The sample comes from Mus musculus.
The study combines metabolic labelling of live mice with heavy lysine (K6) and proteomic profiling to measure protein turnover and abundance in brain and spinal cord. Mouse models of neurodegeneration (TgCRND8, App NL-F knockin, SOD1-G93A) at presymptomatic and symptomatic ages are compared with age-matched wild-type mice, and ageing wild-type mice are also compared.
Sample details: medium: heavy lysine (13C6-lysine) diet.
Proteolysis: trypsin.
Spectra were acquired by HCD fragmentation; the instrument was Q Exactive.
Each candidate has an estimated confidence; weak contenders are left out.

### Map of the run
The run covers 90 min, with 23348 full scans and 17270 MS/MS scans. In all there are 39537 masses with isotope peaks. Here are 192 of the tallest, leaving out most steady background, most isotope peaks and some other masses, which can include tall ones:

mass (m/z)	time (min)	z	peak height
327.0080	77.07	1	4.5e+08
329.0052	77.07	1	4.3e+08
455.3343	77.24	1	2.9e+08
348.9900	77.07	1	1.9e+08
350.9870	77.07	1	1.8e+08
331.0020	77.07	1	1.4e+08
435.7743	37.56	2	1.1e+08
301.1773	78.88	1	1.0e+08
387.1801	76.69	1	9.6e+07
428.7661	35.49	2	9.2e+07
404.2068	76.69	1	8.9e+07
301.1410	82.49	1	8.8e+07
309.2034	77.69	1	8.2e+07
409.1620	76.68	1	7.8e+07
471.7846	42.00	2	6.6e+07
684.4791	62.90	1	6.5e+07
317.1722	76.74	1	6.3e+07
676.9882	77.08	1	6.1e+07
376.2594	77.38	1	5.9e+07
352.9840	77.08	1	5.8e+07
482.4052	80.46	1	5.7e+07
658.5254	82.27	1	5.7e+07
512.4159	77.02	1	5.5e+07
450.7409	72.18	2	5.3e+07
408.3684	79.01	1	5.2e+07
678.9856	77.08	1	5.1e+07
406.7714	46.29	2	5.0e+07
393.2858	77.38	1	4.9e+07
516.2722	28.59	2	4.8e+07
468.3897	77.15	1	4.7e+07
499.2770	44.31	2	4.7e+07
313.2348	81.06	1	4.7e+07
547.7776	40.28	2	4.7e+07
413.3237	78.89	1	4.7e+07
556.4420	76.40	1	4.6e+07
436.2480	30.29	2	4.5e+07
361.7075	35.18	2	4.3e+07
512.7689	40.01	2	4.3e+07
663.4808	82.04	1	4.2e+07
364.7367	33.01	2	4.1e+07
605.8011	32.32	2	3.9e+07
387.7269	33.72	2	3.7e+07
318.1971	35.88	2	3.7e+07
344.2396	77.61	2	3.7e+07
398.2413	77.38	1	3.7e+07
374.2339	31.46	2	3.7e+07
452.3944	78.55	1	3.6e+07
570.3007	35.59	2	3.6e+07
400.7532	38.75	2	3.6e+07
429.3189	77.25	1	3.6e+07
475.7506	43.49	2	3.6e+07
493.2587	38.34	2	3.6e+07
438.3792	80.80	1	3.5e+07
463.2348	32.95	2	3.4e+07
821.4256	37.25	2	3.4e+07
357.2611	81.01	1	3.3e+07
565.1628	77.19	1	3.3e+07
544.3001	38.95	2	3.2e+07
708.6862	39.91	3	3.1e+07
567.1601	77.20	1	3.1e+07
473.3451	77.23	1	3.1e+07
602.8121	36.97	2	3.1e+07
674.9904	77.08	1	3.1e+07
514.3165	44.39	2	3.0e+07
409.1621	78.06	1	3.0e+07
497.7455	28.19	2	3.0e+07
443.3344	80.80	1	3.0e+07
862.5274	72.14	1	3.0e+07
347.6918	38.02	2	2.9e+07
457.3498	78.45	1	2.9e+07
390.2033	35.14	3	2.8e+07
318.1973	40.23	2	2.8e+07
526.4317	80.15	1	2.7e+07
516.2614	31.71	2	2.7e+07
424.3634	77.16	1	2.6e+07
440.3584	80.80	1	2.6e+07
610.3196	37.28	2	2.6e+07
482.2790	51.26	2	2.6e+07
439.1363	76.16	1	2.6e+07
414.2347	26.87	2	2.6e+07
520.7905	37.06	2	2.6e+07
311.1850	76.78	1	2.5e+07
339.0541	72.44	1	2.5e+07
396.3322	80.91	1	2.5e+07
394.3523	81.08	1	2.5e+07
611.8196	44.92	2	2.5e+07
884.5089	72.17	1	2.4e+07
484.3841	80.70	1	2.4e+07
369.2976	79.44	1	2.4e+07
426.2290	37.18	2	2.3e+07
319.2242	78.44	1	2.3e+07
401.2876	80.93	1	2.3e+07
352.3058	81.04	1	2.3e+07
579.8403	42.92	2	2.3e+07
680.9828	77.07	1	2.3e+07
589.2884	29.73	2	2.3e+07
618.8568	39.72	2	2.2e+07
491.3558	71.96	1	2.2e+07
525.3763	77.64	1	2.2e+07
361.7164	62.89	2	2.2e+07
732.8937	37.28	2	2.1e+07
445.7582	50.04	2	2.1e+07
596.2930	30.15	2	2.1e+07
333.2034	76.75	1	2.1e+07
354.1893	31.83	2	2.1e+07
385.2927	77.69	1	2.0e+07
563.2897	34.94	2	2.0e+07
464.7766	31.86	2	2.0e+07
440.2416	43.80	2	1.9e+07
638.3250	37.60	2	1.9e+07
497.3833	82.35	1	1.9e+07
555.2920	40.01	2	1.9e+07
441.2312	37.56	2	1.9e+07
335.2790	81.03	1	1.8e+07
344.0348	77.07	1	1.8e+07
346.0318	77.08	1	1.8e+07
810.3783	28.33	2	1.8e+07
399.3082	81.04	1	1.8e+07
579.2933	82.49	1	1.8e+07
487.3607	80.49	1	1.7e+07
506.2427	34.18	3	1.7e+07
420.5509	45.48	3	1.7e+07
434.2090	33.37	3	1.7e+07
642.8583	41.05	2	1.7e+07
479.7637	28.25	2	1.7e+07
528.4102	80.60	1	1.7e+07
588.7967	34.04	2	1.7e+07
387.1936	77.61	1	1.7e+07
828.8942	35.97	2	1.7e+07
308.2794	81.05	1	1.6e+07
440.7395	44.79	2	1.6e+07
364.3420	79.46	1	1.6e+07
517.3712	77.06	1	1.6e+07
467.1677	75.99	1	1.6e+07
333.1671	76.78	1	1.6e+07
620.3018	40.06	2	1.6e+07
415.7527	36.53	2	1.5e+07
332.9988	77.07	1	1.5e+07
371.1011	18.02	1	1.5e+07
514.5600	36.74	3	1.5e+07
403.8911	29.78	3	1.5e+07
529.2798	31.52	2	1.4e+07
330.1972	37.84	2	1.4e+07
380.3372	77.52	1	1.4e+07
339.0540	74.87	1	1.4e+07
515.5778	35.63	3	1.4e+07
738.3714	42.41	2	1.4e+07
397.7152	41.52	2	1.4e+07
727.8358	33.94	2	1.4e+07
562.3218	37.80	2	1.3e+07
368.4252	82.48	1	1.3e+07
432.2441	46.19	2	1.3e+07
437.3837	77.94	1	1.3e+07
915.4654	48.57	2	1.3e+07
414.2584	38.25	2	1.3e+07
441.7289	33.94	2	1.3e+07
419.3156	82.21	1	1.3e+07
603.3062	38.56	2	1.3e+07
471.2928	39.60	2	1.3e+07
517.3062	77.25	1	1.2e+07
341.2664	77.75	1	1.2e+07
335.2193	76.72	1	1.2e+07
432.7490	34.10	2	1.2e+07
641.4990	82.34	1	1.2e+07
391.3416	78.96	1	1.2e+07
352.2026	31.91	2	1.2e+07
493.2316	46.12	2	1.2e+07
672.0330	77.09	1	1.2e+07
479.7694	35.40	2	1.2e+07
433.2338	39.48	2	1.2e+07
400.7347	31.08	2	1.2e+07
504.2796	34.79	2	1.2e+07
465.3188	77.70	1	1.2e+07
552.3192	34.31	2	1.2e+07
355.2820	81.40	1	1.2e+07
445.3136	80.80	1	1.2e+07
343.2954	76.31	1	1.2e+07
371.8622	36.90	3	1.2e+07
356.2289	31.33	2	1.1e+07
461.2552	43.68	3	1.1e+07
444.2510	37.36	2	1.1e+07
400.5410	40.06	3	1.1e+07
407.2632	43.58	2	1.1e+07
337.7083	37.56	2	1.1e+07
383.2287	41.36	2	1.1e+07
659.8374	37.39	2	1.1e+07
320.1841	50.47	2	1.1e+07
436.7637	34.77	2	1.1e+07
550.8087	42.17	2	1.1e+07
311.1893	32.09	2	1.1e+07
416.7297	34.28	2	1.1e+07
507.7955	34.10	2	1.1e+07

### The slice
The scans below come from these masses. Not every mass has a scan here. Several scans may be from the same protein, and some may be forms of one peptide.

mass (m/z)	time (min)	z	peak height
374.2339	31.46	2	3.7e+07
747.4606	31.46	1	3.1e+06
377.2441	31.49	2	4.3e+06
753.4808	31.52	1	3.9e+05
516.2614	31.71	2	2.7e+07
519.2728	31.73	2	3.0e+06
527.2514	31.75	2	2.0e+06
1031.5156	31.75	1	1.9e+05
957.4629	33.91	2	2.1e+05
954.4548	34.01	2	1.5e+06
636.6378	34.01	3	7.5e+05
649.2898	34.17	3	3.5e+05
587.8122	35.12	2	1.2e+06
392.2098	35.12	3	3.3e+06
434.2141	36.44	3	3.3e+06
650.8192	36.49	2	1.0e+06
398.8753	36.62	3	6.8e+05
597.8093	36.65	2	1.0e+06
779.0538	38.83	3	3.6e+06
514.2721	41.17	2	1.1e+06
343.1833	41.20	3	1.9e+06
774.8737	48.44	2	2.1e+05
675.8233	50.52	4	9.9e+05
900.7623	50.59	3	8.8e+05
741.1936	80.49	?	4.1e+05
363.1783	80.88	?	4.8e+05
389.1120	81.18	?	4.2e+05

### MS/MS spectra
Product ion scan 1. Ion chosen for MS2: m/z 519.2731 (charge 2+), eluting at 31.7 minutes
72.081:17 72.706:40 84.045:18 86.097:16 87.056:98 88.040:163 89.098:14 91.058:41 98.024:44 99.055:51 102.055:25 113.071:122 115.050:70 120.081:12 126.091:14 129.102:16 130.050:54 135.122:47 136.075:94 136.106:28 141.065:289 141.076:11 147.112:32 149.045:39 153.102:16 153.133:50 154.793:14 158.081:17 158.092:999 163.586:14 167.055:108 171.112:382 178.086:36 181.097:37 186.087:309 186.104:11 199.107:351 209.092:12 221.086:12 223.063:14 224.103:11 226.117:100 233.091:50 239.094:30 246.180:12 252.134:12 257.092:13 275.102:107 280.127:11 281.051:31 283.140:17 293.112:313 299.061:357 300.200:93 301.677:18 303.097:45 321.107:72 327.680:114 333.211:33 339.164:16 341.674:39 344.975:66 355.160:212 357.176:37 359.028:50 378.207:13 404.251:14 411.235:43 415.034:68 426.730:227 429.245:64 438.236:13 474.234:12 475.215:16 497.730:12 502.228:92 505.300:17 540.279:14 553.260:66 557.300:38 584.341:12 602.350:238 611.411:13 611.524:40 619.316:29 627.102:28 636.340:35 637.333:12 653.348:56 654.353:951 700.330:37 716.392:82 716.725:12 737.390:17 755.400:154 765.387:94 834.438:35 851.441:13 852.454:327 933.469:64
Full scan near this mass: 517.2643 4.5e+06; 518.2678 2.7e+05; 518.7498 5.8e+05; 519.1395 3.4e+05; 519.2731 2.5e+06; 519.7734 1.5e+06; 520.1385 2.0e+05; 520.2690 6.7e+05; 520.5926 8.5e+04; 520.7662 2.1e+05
First choice: NAPTPQEFK[Label:13C(6)]
ID confidence: very high, 99%
Fragment matches: 153.133: y1 | 300.200: y2 | 429.245: y3 | 557.300: y4 | 654.353: y5 | 327.680: y5++ | 755.400: y6 | 378.207: y6++ | 852.454: y7 | 426.730: y7++ | 186.087: b2 | 283.140: b3 | 135.122: y1-H2O | 136.106: y1-NH3 | 411.235: y3-H2O | 540.279: y4-NH3 | 636.340: y5-H2O | 637.333: y5-NH3 | 737.390: y6-H2O | 834.438: y7-H2O | 87.056: a1 | 158.092: a2 | 171.112: int PT-CO | 181.097: int PT-H2O | 199.107: int PT | 226.117: int PQ | 355.160: int PQE | 502.228: int PQEF | 553.260: int PTPQE | 700.330: int PTPQEF | 84.045: Imm-E-H2O | 102.055: Imm-E | 120.081: Imm-F

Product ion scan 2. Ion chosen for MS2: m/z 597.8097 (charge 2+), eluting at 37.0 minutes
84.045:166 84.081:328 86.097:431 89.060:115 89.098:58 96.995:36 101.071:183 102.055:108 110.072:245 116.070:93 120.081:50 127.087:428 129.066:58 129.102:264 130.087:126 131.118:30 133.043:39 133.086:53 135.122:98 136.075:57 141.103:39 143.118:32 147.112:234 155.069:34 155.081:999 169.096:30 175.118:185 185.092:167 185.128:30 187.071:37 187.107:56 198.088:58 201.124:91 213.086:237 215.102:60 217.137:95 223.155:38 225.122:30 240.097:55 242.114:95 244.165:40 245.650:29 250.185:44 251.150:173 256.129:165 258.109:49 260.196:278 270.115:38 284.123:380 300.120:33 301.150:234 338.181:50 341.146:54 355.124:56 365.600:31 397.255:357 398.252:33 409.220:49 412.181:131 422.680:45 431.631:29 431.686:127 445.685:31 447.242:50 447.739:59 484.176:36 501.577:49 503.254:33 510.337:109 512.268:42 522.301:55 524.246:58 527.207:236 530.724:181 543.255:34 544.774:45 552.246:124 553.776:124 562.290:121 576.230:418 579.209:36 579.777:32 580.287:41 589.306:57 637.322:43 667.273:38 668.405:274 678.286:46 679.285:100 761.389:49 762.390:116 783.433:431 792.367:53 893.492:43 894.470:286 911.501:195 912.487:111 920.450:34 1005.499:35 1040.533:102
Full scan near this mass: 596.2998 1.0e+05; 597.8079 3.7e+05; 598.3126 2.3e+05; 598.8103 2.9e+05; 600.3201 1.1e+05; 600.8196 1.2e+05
First choice: [Delta:H(2)C(2)]-AGEQDASIHLK
ID confidence: moderate, 80%
Also possible: anything else [very low, 20%]
Fragment matches: 147.112: y1 | 260.196: y2 | 397.255: y3 | 510.337: y4 | 668.405: y6 | 783.433: y7 | 1040.533: y9 | 155.081: b2 | 284.123: b3 | 412.181: b4 | 527.207: b5 | 129.102: y1-H2O | 130.087: y1-NH3 | 894.470: y8-NH3 | 447.242: y8-H2O++ | 447.739: y8-NH3++ | 127.087: a2 | 256.129: a3 | 187.071: int GE | 201.124: int SI | 223.155: int IH-CO | 240.097: int EQ-H2O | 251.150: int IH | 258.109: int EQ | 338.181: int SIH | 409.220: int ASIH | 84.045: Imm-E-H2O | 84.081: Imm-K-NH3 | 86.097: Imm-L/I | 101.071: Imm-Q | 102.055: Imm-E | 110.072: Imm-H

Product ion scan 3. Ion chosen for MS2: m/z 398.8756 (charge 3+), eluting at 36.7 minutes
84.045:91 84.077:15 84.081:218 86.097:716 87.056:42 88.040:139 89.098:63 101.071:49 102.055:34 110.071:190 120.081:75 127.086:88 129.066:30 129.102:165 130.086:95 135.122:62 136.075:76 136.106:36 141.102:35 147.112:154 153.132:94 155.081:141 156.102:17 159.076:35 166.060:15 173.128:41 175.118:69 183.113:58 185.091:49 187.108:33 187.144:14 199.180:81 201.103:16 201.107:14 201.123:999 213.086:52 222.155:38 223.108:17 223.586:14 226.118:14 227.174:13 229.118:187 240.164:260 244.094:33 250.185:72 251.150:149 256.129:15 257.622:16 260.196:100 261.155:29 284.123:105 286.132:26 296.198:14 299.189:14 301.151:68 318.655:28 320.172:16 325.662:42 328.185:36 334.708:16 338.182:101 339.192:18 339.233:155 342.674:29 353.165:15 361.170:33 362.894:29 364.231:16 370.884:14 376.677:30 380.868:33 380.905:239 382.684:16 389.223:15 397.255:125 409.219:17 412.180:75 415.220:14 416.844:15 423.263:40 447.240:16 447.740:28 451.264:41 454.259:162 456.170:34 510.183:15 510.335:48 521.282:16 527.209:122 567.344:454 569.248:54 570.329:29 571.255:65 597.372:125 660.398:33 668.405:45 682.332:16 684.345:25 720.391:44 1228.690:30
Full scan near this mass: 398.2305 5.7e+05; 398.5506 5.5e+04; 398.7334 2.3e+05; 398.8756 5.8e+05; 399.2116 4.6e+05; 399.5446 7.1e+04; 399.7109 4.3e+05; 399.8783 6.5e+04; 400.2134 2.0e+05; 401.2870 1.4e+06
First choice: [Delta:H(2)C(2)]-AGEQDASIHLK
ID confidence: high, 85%
Also possible: anything else [very low, 15%]
Fragment matches: 147.112: y1 | 260.196: y2 | 397.255: y3 | 510.335: y4 | 597.372: y5 | 299.189: y5++ | 668.405: y6 | 334.708: y6++ | 155.081: b2 | 284.123: b3 | 412.180: b4 | 527.209: b5 | 129.102: y1-H2O | 130.086: y1-NH3 | 447.240: y8-H2O++ | 447.740: y8-NH3++ | 510.183: b5-NH3 | 127.086: a2 | 256.129: a3 | 320.172: int SIH-H2O | 338.182: int SIH | 364.231: int IHL | 409.219: int ASIH | 451.264: int SIHL | 84.045: Imm-E-H2O | 84.081: Imm-K-NH3 | 86.097: Imm-L/I | 88.040: Imm-D | 101.071: Imm-Q | 102.055: Imm-E | 110.071: Imm-H

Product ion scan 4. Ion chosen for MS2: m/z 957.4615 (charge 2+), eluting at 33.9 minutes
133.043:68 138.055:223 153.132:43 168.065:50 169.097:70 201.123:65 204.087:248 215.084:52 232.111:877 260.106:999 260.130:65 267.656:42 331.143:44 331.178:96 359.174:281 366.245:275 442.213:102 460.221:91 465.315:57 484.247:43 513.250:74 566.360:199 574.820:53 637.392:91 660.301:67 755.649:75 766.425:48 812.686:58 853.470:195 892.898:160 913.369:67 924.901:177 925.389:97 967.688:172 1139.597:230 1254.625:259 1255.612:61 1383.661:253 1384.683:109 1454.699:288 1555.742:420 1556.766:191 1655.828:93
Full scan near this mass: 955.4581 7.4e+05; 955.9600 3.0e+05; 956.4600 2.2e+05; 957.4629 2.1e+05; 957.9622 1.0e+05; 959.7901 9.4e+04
First choice: C[Carbamidomethyl]VVTAEDGTQSEATVNVK[Label:13C(6)]
ID confidence: very high, 99%
Fragment matches: 153.132: y1 | 366.245: y3 | 465.315: y4 | 566.360: y5 | 637.392: y6 | 853.470: y8 | 1139.597: y11 | 1254.625: y12 | 1383.661: y13 | 1454.699: y14 | 1555.742: y15 | 260.106: b2 | 359.174: b3 | 460.221: b4 | 660.301: b6 | 442.213: b4-H2O | 513.250: b5-H2O | 133.043: a1 | 232.111: a2 | 331.178: a3 | 201.123: int VT

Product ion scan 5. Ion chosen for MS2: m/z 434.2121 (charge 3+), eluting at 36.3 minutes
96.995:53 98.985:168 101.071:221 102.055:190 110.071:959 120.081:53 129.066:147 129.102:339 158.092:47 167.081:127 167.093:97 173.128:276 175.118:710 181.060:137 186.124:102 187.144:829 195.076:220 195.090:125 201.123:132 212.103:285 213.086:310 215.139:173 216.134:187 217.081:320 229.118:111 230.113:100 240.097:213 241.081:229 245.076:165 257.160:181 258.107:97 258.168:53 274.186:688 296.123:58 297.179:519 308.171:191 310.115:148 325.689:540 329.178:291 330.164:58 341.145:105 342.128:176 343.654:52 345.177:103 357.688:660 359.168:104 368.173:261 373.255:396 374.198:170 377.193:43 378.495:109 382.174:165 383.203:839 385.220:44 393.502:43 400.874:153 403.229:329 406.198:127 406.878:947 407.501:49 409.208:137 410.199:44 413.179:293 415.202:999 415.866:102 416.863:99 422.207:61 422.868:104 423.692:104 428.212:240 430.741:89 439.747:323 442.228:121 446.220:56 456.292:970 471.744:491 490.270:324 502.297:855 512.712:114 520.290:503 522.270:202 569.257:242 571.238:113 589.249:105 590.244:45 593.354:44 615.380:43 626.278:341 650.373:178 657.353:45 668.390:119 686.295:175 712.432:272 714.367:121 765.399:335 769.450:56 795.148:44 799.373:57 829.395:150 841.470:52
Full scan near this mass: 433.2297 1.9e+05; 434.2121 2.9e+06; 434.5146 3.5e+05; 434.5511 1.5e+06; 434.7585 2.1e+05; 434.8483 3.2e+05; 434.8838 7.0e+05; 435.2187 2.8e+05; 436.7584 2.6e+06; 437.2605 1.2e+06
First choice: QETLDGHM[Oxidation]VVR
ID confidence: very high, 99%
Fragment matches: 175.118: y1 | 274.186: y2 | 373.255: y3 | 520.290: y4 | 657.353: y5 | 329.178: y5++ | 714.367: y6 | 357.688: y6++ | 829.395: y7 | 415.202: y7++ | 471.744: y8++ | 522.270: y9++ | 258.107: b2 | 158.092: y1-NH3 | 257.160: y2-NH3 | 456.292: y4-CH4SO | 593.354: y5-CH4SO | 297.179: y5-CH4SO++ | 650.373: y6-CH4SO | 325.689: y6-CH4SO++ | 765.399: y7-CH4SO | 383.203: y7-CH4SO++ | 406.198: y7-H2O++ | 439.747: y8-CH4SO++ | 490.270: y9-CH4SO++ | 240.097: b2-H2O | 241.081: b2-NH3 | 341.145: b3-H2O | 342.128: b3-NH3 | 569.257: b5-H2O | 626.278: b6-H2O | 382.174: b7-H2O++ | 101.071: a1 | 230.113: a2 | 428.212: precursor-H2O+++ | 310.115: int DGH | 330.164: int TLD | 102.055: Imm-E | 110.071: Imm-H

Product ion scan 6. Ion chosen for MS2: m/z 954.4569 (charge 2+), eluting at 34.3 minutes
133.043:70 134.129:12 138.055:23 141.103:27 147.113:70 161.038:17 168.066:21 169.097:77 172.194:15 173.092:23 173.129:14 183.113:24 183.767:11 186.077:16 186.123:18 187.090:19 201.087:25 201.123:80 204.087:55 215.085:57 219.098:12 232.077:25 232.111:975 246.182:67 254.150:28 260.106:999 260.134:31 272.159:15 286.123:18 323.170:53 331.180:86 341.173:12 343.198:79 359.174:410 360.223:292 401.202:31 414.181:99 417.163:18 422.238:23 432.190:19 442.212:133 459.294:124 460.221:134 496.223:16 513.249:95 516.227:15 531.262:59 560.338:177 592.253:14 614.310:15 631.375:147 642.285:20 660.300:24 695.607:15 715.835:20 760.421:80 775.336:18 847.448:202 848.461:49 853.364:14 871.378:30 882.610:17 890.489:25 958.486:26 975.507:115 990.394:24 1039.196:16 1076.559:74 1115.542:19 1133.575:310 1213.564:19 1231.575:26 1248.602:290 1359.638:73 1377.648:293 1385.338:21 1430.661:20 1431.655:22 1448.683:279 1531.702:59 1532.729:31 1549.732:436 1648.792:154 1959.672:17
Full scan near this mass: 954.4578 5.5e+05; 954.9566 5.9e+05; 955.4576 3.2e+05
Compared with scan 4, this peptide measures about 6.01 Da lighter. Shared peaks include scan 4's b2, b3, b4 and b6. Moved by the same mass: that scan's y5 to 560.338, y6 to 631.375, y8 to 847.448, y11 to 1133.575, y12 to 1248.602.
First choice: C[Carbamidomethyl]VVTAEDGTQSEATVNVK
ID confidence: very high, 99%
Fragment matches: 147.113: y1 | 246.182: y2 | 360.223: y3 | 459.294: y4 | 560.338: y5 | 631.375: y6 | 760.421: y7 | 847.448: y8 | 975.507: y9 | 1076.559: y10 | 1133.575: y11 | 1248.602: y12 | 1377.648: y13 | 1448.683: y14 | 1549.732: y15 | 1648.792: y16 | 260.106: b2 | 359.174: b3 | 460.221: b4 | 531.262: b5 | 660.300: b6 | 775.336: b7 | 343.198: y3-NH3 | 958.486: y9-NH3 | 1231.575: y12-NH3 | 1359.638: y13-H2O | 1430.661: y14-H2O | 1431.655: y14-NH3 | 715.835: y14-H2O++ | 1531.702: y15-H2O | 442.212: b4-H2O | 513.249: b5-H2O | 642.285: b6-H2O | 133.043: a1 | 232.111: a2 | 331.180: a3 | 173.092: int TA | 173.129: int VT-CO | 183.113: int VT-H2O | 201.087: int AE | 201.123: int VT | 254.150: int VTA-H2O | 272.159: int VTA | 401.202: int VTAE | 417.163: int TAED

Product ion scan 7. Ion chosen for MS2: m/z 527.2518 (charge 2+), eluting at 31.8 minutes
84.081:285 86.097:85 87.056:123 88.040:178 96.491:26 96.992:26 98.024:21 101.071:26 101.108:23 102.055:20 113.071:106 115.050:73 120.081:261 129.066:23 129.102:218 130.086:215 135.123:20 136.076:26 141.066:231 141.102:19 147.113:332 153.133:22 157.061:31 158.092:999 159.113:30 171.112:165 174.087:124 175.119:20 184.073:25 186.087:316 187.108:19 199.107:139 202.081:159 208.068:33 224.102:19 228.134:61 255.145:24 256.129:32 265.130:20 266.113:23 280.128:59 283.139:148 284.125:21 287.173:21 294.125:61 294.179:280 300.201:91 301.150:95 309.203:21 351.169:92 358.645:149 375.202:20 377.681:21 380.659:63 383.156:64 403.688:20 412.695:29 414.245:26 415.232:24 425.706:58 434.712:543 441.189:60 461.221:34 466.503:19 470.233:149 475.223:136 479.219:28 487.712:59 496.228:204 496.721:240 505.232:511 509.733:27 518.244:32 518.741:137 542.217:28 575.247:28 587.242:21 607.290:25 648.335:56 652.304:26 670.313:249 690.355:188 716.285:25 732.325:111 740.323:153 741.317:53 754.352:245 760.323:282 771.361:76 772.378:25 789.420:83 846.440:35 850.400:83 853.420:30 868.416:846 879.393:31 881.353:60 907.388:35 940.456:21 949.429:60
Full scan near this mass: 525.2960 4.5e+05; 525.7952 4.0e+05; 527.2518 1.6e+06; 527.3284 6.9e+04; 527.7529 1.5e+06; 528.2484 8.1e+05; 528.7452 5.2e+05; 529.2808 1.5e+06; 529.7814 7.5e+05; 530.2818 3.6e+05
Compared with scan 1, the neutral mass is about 15.96 Da heavier. Recurring here: that scan's b2 and b3. Moved by the same mass, divided by the ion's charge: that scan's y5 to 670.313, y6 to 771.361, y7 to 868.416, y7++ to 434.712.
First choice: NAPTPQEFK and a sodium ion in place of a proton (+21.982 Da), position not fixed by the fragments
ID confidence: high, 90%
Fragment matches: 147.113: y1 | 294.179: y2 | 670.313: y5 | 771.361: y6 | 868.416: y7 | 434.712: y7++ | 470.233: y8++ | 186.087: b2 | 283.139: b3 | 760.323: b7 | 907.388: b8 | 129.102: y1-H2O | 130.086: y1-NH3 | 652.304: y5-H2O | 850.400: y7-H2O | 425.706: y7-H2O++ | 461.221: y8-H2O++ | 265.130: b3-H2O | 266.113: b3-NH3 | 87.056: a1 | 158.092: a2 | 255.145: a3 | 732.325: a7 | 879.393: a8 | 518.244: precursor-H2O++ | 518.741: precursor-NH3++ | 171.112: int PT-CO | 199.107: int PT | 84.081: Imm-K-NH3 | 101.071: Imm-Q | 101.108: Imm-K | 120.081: Imm-F

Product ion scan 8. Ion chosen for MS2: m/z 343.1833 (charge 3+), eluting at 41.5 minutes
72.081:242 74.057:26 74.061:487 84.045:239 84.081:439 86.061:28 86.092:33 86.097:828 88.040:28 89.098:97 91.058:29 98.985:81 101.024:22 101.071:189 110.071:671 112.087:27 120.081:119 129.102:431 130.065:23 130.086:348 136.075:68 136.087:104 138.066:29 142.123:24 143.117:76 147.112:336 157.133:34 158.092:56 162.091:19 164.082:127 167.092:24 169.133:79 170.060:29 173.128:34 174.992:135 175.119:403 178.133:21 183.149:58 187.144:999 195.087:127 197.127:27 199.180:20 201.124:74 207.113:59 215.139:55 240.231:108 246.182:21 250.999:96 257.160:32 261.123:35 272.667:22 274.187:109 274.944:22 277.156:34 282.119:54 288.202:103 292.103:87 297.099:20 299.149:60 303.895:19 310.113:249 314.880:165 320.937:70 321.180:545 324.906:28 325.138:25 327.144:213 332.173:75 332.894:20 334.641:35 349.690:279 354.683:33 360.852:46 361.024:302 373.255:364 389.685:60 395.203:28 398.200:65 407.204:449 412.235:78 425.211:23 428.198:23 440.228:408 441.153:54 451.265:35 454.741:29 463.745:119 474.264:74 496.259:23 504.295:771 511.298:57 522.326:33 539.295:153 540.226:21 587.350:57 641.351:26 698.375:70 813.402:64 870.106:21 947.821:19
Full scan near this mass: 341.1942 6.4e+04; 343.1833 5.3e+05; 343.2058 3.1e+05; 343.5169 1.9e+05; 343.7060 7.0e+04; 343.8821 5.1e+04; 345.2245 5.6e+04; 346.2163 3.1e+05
Relative to scan 5, this peptide measures about 273.09 Da lighter. The peaks in common include scan 5's y1, y2 and y3.
First choice: TLDGHMVVR
ID confidence: very high, 99%
Fragment matches: 175.119: y1 | 274.187: y2 | 373.255: y3 | 504.295: y4 | 641.351: y5 | 321.180: y5++ | 698.375: y6 | 349.690: y6++ | 813.402: y7 | 407.204: y7++ | 463.745: y8++ | 215.139: b2 | 158.092: y1-NH3 | 257.160: y2-NH3 | 398.200: y7-H2O++ | 454.741: y8-H2O++ | 197.127: b2-H2O | 74.061: a1 | 187.144: a2 | 167.092: int GH-CO | 195.087: int GH | 310.113: int DGH | 441.153: int DGHM | 72.081: Imm-V | 86.097: Imm-L/I | 88.040: Imm-D | 110.071: Imm-H | 112.087: Imm-R-NH3

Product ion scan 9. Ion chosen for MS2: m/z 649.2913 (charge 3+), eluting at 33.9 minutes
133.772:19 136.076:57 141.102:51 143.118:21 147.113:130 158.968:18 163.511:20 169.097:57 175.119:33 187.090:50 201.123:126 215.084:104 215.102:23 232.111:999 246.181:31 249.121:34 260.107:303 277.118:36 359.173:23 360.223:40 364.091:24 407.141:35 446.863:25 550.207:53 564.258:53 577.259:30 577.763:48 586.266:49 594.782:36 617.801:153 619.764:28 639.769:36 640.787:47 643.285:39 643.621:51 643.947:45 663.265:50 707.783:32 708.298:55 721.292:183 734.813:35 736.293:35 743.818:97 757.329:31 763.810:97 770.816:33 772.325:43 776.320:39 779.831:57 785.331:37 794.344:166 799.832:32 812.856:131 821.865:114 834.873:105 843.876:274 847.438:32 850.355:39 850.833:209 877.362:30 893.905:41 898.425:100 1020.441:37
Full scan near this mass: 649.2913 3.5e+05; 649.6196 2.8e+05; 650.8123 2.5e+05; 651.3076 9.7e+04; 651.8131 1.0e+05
First choice: C[Carbamidomethyl]VVTAEDGTQSEATVNVK and a potassium ion in place of a proton (+37.956 Da), position not fixed by the fragments
ID confidence: low, 40%
Also possible: anything else [low, 60%]
Fragment matches: 147.113: y1 | 246.181: y2 | 360.223: y3 | 847.438: y8 | 708.298: y13++ | 743.818: y14++ | 794.344: y15++ | 843.876: y16++ | 260.107: b2 | 359.173: b3 | 734.813: y14-H2O++ | 785.331: y15-H2O++ | 834.873: y16-H2O++ | 232.111: a2 | 643.285: precursor-H2O+++ | 643.621: precursor-NH3+++ | 201.123: int VT

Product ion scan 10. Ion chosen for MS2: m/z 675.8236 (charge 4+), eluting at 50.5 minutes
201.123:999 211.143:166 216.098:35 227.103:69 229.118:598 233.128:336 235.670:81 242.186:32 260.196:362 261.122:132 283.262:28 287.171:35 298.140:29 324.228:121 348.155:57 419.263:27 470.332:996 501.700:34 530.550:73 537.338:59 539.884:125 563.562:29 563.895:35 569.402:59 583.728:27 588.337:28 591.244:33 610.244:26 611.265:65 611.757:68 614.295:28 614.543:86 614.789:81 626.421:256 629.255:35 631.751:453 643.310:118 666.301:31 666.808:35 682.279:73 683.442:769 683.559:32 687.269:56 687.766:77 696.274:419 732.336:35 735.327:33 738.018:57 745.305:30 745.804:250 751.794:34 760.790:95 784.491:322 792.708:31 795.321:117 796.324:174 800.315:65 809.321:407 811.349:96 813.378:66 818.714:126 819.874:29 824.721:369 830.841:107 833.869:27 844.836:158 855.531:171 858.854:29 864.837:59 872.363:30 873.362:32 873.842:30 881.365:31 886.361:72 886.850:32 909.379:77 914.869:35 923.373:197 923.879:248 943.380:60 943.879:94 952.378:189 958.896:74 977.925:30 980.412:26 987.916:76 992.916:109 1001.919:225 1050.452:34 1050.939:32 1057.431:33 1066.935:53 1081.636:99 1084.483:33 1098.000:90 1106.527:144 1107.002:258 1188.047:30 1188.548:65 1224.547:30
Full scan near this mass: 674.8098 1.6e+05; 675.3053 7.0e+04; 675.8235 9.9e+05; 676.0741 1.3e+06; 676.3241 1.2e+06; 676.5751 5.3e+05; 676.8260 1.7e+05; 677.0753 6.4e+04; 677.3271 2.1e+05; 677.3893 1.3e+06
First choice: VEPYSSTAQVQFDEPEATGGVPILK and a calcium ion in place of two protons (+37.947 Da), position not fixed by the fragments
ID confidence: high, 90%
Fragment matches: 260.196: y2 | 470.332: y4 | 235.670: y4++ | 569.402: y5 | 626.421: y6 | 683.442: y7 | 784.491: y8 | 855.531: y9 | 1081.636: y11 | 819.874: y15++ | 1106.527: y21++ | 1188.047: y22++ | 229.118: b2 | 242.186: y2-H2O | 419.263: y9-H2O++ | 1098.000: y21-NH3++ | 201.123: a2 | 216.098: int TGG | 298.140: int PEA | 324.228: int PIL | 348.155: int PYS | 1188.548: y22++ isotope

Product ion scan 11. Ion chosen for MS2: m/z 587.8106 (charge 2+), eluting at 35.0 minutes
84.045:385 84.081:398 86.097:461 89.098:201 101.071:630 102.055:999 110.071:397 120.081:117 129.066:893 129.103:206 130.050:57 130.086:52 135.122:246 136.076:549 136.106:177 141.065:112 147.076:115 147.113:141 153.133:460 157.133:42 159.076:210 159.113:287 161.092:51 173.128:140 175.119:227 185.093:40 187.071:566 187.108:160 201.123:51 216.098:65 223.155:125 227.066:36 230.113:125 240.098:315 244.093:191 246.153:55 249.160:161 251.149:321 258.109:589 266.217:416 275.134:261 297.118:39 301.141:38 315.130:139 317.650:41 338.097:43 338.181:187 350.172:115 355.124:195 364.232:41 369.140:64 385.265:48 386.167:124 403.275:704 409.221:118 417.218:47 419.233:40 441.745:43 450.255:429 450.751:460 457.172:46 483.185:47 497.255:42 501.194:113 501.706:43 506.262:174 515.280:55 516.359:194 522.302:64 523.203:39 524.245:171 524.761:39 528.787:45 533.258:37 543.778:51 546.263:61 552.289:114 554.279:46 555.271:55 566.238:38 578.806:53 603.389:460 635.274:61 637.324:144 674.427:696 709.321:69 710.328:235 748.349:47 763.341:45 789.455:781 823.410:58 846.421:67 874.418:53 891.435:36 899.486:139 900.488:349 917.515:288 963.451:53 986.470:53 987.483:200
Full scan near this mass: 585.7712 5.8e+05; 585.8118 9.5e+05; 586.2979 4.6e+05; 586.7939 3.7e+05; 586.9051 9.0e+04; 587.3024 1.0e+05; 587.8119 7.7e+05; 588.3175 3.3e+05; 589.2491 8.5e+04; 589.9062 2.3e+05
First choice: AGEQDASIHLK[Label:13C(6)]
ID confidence: very high, 99%
Fragment matches: 153.133: y1 | 266.217: y2 | 403.275: y3 | 516.359: y4 | 603.389: y5 | 674.427: y6 | 789.455: y7 | 917.515: y8 | 552.289: y10++ | 129.066: b2 | 258.109: b3 | 386.167: b4 | 501.194: b5 | 135.122: y1-H2O | 136.106: y1-NH3 | 385.265: y3-H2O | 900.488: y8-NH3 | 450.255: y8-H2O++ | 450.751: y8-NH3++ | 543.778: y10-NH3++ | 240.098: b3-H2O | 369.140: b4-NH3 | 483.185: b5-H2O | 101.071: a2 | 230.113: a3 | 578.806: precursor-H2O++ | 141.065: int AS-H2O | 159.076: int AS | 173.128: int SI-CO | 187.071: int GE | 201.123: int SI | 216.098: int QD-CO | 223.155: int IH-CO | 244.093: int QD | 251.149: int IH | 297.118: int GEQ-H2O | 315.130: int GEQ | 338.181: int SIH | 364.232: int IHL | 409.221: int ASIH | 84.045: Imm-E-H2O | 86.097: Imm-L/I | 102.055: Imm-E | 110.071: Imm-H

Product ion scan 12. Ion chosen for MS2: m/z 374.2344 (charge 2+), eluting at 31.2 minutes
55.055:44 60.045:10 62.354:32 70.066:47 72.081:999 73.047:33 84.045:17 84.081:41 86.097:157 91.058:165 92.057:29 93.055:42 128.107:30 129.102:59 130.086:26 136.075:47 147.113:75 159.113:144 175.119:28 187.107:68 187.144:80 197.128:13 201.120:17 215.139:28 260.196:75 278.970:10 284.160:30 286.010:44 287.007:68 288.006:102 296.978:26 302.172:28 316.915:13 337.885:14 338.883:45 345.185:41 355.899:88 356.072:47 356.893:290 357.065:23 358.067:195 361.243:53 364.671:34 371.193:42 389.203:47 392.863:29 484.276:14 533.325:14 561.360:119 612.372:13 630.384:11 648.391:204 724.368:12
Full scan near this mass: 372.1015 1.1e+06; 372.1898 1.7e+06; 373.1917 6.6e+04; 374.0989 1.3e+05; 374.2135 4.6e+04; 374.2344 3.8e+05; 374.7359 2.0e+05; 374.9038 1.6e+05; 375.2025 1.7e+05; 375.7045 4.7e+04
First choice: VSSLTLK
ID confidence: very high, 98%
Fragment matches: 147.113: y1 | 260.196: y2 | 361.243: y3 | 561.360: y5 | 648.391: y6 | 187.107: b2 | 129.102: y1-H2O | 130.086: y1-NH3 | 630.384: y6-H2O | 159.113: a2 | 187.144: int LT-CO | 197.128: int LT-H2O | 215.139: int LT | 284.160: int SLT-H2O | 302.172: int SLT | 389.203: int SSLT | 60.045: Imm-S | 72.081: Imm-V | 84.081: Imm-K-NH3 | 86.097: Imm-L/I

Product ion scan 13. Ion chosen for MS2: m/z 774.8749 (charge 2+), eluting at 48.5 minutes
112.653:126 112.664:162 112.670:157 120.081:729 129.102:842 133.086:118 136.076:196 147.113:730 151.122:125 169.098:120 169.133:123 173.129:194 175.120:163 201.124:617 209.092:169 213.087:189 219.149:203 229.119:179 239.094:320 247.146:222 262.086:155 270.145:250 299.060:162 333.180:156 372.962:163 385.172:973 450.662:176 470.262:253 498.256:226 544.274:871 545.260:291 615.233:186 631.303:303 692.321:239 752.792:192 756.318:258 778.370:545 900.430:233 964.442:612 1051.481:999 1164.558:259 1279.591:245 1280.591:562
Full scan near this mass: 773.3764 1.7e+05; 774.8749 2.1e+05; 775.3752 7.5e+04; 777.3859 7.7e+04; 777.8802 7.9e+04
First choice: [Delta:H(2)C(2)]-DKDISWFSPNGEK
ID confidence: moderate, 80%
Also possible: anything else [very low, 20%]
Fragment matches: 147.113: y1 | 333.180: y3 | 544.274: y5 | 631.303: y6 | 778.370: y7 | 964.442: y8 | 1051.481: y9 | 1164.558: y10 | 1279.591: y11 | 270.145: b2 | 385.172: b3 | 498.256: b4 | 129.102: y1-H2O | 900.430: b7-H2O | 470.262: a4 | 173.129: int IS-CO | 201.124: int IS | 229.119: int DI | 120.081: Imm-F

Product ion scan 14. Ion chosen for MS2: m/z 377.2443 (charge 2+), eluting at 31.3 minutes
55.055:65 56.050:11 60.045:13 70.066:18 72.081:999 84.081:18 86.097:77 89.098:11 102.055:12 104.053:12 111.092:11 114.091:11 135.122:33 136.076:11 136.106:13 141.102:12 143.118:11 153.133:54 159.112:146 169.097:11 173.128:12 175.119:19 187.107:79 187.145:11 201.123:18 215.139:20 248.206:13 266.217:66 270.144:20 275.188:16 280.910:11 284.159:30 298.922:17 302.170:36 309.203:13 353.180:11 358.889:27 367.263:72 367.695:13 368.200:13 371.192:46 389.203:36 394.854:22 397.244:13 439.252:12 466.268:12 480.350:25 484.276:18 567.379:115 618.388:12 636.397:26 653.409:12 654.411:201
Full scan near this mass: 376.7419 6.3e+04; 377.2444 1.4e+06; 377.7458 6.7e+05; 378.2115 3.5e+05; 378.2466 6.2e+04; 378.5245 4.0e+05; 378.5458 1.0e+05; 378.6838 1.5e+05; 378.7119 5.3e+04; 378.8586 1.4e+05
Compared with scan 12, the neutral mass is about 6.02 Da heavier. The peaks in common include that scan's b2. Shifted by that mass: that scan's y1 to 153.133, y2 to 266.217, y3 to 367.263, y5 to 567.379, y6 to 654.411.
First choice: VSSLTLK[Label:13C(6)]
ID confidence: very high, 99%
Fragment matches: 153.133: y1 | 266.217: y2 | 367.263: y3 | 480.350: y4 | 567.379: y5 | 654.411: y6 | 187.107: b2 | 135.122: y1-H2O | 136.106: y1-NH3 | 248.206: y2-H2O | 275.188: y5-H2O++ | 636.397: y6-H2O | 169.097: b2-H2O | 159.112: a2 | 173.128: int SL-CO | 187.145: int LT-CO | 201.123: int SL | 215.139: int LT | 284.159: int SLT-H2O | 302.170: int SLT | 389.203: int SSLT | 60.045: Imm-S | 72.081: Imm-V | 86.097: Imm-L/I

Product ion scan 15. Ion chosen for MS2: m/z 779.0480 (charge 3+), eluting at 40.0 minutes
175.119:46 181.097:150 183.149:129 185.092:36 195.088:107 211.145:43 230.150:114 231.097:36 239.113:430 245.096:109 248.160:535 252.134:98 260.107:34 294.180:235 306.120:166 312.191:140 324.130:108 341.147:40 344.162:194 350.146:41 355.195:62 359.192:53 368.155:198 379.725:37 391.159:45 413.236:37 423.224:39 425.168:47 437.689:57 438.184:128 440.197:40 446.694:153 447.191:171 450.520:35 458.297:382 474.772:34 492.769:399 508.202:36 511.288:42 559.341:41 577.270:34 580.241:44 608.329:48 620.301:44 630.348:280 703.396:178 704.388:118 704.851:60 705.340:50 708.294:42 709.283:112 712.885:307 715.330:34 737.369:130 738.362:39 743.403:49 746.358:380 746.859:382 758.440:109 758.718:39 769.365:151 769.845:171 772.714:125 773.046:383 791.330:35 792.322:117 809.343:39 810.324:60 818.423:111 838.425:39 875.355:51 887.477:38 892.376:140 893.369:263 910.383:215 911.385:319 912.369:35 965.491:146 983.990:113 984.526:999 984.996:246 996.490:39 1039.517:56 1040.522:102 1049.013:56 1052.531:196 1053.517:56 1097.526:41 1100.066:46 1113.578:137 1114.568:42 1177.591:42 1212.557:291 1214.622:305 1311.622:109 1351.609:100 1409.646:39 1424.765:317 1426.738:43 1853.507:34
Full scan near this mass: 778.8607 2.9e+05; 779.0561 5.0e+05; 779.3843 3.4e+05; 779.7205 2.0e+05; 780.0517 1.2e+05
First choice: HTEPN[Deamidated]ETTPLTEPEKGPVETK
ID confidence: moderate, 75%
Also possible: HTEPNETTPLTEPEKGPVETK picked at isotope +1 [very low, 20%]
Fragment matches, assuming the first: 248.160: y2 | 630.348: y6 | 758.440: y7 | 379.725: y7++ | 887.477: y8 | 984.526: y9 | 492.769: y9++ | 1113.578: y10 | 1214.622: y11 | 1424.765: y13 | 712.885: y13++ | 1049.013: y19++ | 239.113: b2 | 368.155: b3 | 580.241: b5 | 709.283: b6 | 810.324: b7 | 911.385: b8 | 1351.609: b12 | 230.150: y2-H2O | 359.192: y3-H2O | 350.146: b3-H2O | 447.191: b4-H2O | 792.322: b7-H2O | 893.369: b8-H2O | 773.046: precursor-H2O+++ | 183.149: int PL-CO | 211.145: int PL | 231.097: int TE | 294.180: int TPL-H2O | 312.191: int TPL | 355.195: int PEK | 413.236: int TTPL

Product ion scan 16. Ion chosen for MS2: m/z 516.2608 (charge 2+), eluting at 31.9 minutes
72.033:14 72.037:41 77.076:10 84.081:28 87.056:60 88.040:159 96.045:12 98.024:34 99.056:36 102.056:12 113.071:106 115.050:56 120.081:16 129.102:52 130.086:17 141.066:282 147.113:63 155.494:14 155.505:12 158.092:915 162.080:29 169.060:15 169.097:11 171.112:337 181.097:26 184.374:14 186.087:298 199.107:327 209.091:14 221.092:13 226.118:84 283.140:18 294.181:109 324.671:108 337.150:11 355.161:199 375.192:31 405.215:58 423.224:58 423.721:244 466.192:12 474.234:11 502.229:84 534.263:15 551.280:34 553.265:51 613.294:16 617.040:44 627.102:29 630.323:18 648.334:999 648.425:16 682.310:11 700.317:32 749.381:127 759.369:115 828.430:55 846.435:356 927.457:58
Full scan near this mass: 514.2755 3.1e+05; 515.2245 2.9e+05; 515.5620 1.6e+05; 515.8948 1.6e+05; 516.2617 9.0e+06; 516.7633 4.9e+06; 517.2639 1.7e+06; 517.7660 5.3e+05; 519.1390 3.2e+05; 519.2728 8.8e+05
Against scan 1, the neutral mass is about 6.02 Da lighter. Recurring here: scan 1's b2 and b3. Shifted by that mass: scan 1's y1 to 147.113, y2 to 294.181, y3 to 423.224, y4 to 551.280, y5 to 648.334.
First choice: NAPTPQEFK
ID confidence: very high, 99%
Fragment matches: 147.113: y1 | 294.181: y2 | 423.224: y3 | 551.280: y4 | 648.334: y5 | 324.671: y5++ | 749.381: y6 | 375.192: y6++ | 846.435: y7 | 423.721: y7++ | 186.087: b2 | 283.140: b3 | 129.102: y1-H2O | 130.086: y1-NH3 | 405.215: y3-H2O | 630.323: y5-H2O | 828.430: y7-H2O | 169.060: b2-NH3 | 87.056: a1 | 158.092: a2 | 169.097: int AP | 171.112: int PT-CO | 181.097: int PT-H2O | 199.107: int PT | 226.118: int PQ | 337.150: int PQE-H2O | 355.161: int PQE | 502.229: int PQEF | 553.265: int PTPQE | 84.081: Imm-K-NH3 | 102.056: Imm-E | 120.081: Imm-F

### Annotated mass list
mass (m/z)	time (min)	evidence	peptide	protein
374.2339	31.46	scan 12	VSSLTLK	Ncam1
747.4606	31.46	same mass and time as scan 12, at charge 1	VSSLTLK	Ncam1
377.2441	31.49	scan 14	VSSLTLK[Label:13C(6)]	Ncam1
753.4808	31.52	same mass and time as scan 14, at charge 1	VSSLTLK[Label:13C(6)]	Ncam1
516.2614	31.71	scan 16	NAPTPQEFK	Ncam1
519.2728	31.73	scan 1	NAPTPQEFK[Label:13C(6)]	Ncam1
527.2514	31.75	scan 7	NAPTPQEFK + a sodium ion in place of a proton (+21.982 Da) (site open)	Ncam1
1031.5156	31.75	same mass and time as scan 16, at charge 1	NAPTPQEFK	Ncam1
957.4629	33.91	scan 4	C[Carbamidomethyl]VVTAEDGTQSEATVNVK[Label:13C(6)]	Ncam1
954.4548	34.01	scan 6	C[Carbamidomethyl]VVTAEDGTQSEATVNVK	Ncam1
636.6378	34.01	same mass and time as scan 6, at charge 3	C[Carbamidomethyl]VVTAEDGTQSEATVNVK	Ncam1
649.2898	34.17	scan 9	C[Carbamidomethyl]VVTAEDGTQSEATVNVK with a potassium ion in place of a proton (+37.956 Da) (unlocalised) (only a guess)	Ncam1, if the peptide is right
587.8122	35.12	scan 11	AGEQDASIHLK[Label:13C(6)]	Ncam1
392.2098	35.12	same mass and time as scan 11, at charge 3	AGEQDASIHLK[Label:13C(6)]	Ncam1
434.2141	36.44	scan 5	QETLDGHM[Oxidation]VVR	a variant or close relative of Ncam1
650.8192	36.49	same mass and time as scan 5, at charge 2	QETLDGHM[Oxidation]VVR	a variant or close relative of Ncam1
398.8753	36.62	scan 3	[Delta:H(2)C(2)]-AGEQDASIHLK	Ncam1
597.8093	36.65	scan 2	[Delta:H(2)C(2)]-AGEQDASIHLK (uncertain)	Ncam1, if the peptide is right
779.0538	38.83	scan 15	HTEPN[Deamidated]ETTPLTEPEKGPVETK (uncertain)	a variant or close relative of Ncam1
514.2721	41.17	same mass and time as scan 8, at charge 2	TLDGHMVVR	Ncam1
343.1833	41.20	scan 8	TLDGHMVVR	Ncam1
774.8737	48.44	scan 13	[Delta:H(2)C(2)]-DKDISWFSPNGEK (uncertain)	Ncam1, if the peptide is right
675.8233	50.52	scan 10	VEPYSSTAQVQFDEPEATGGVPILK with a calcium ion in place of two protons (+37.947 Da); the site is not settled	Ncam1
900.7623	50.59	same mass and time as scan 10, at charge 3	VEPYSSTAQVQFDEPEATGGVPILK and a calcium ion in place of two protons (+37.947 Da), position not fixed by the fragments	Ncam1
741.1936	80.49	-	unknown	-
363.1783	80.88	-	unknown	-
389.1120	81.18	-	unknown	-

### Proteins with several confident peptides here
- Scans 1, 3, 4, 5, 6, 7, 8, 10, 11, 12, 14, 15 and 16: 8 peptides of Neural cell adhesion molecule 1 (Ncam1, P13595) or of its close relatives. Scans 2, 9 and 13 may belong here too.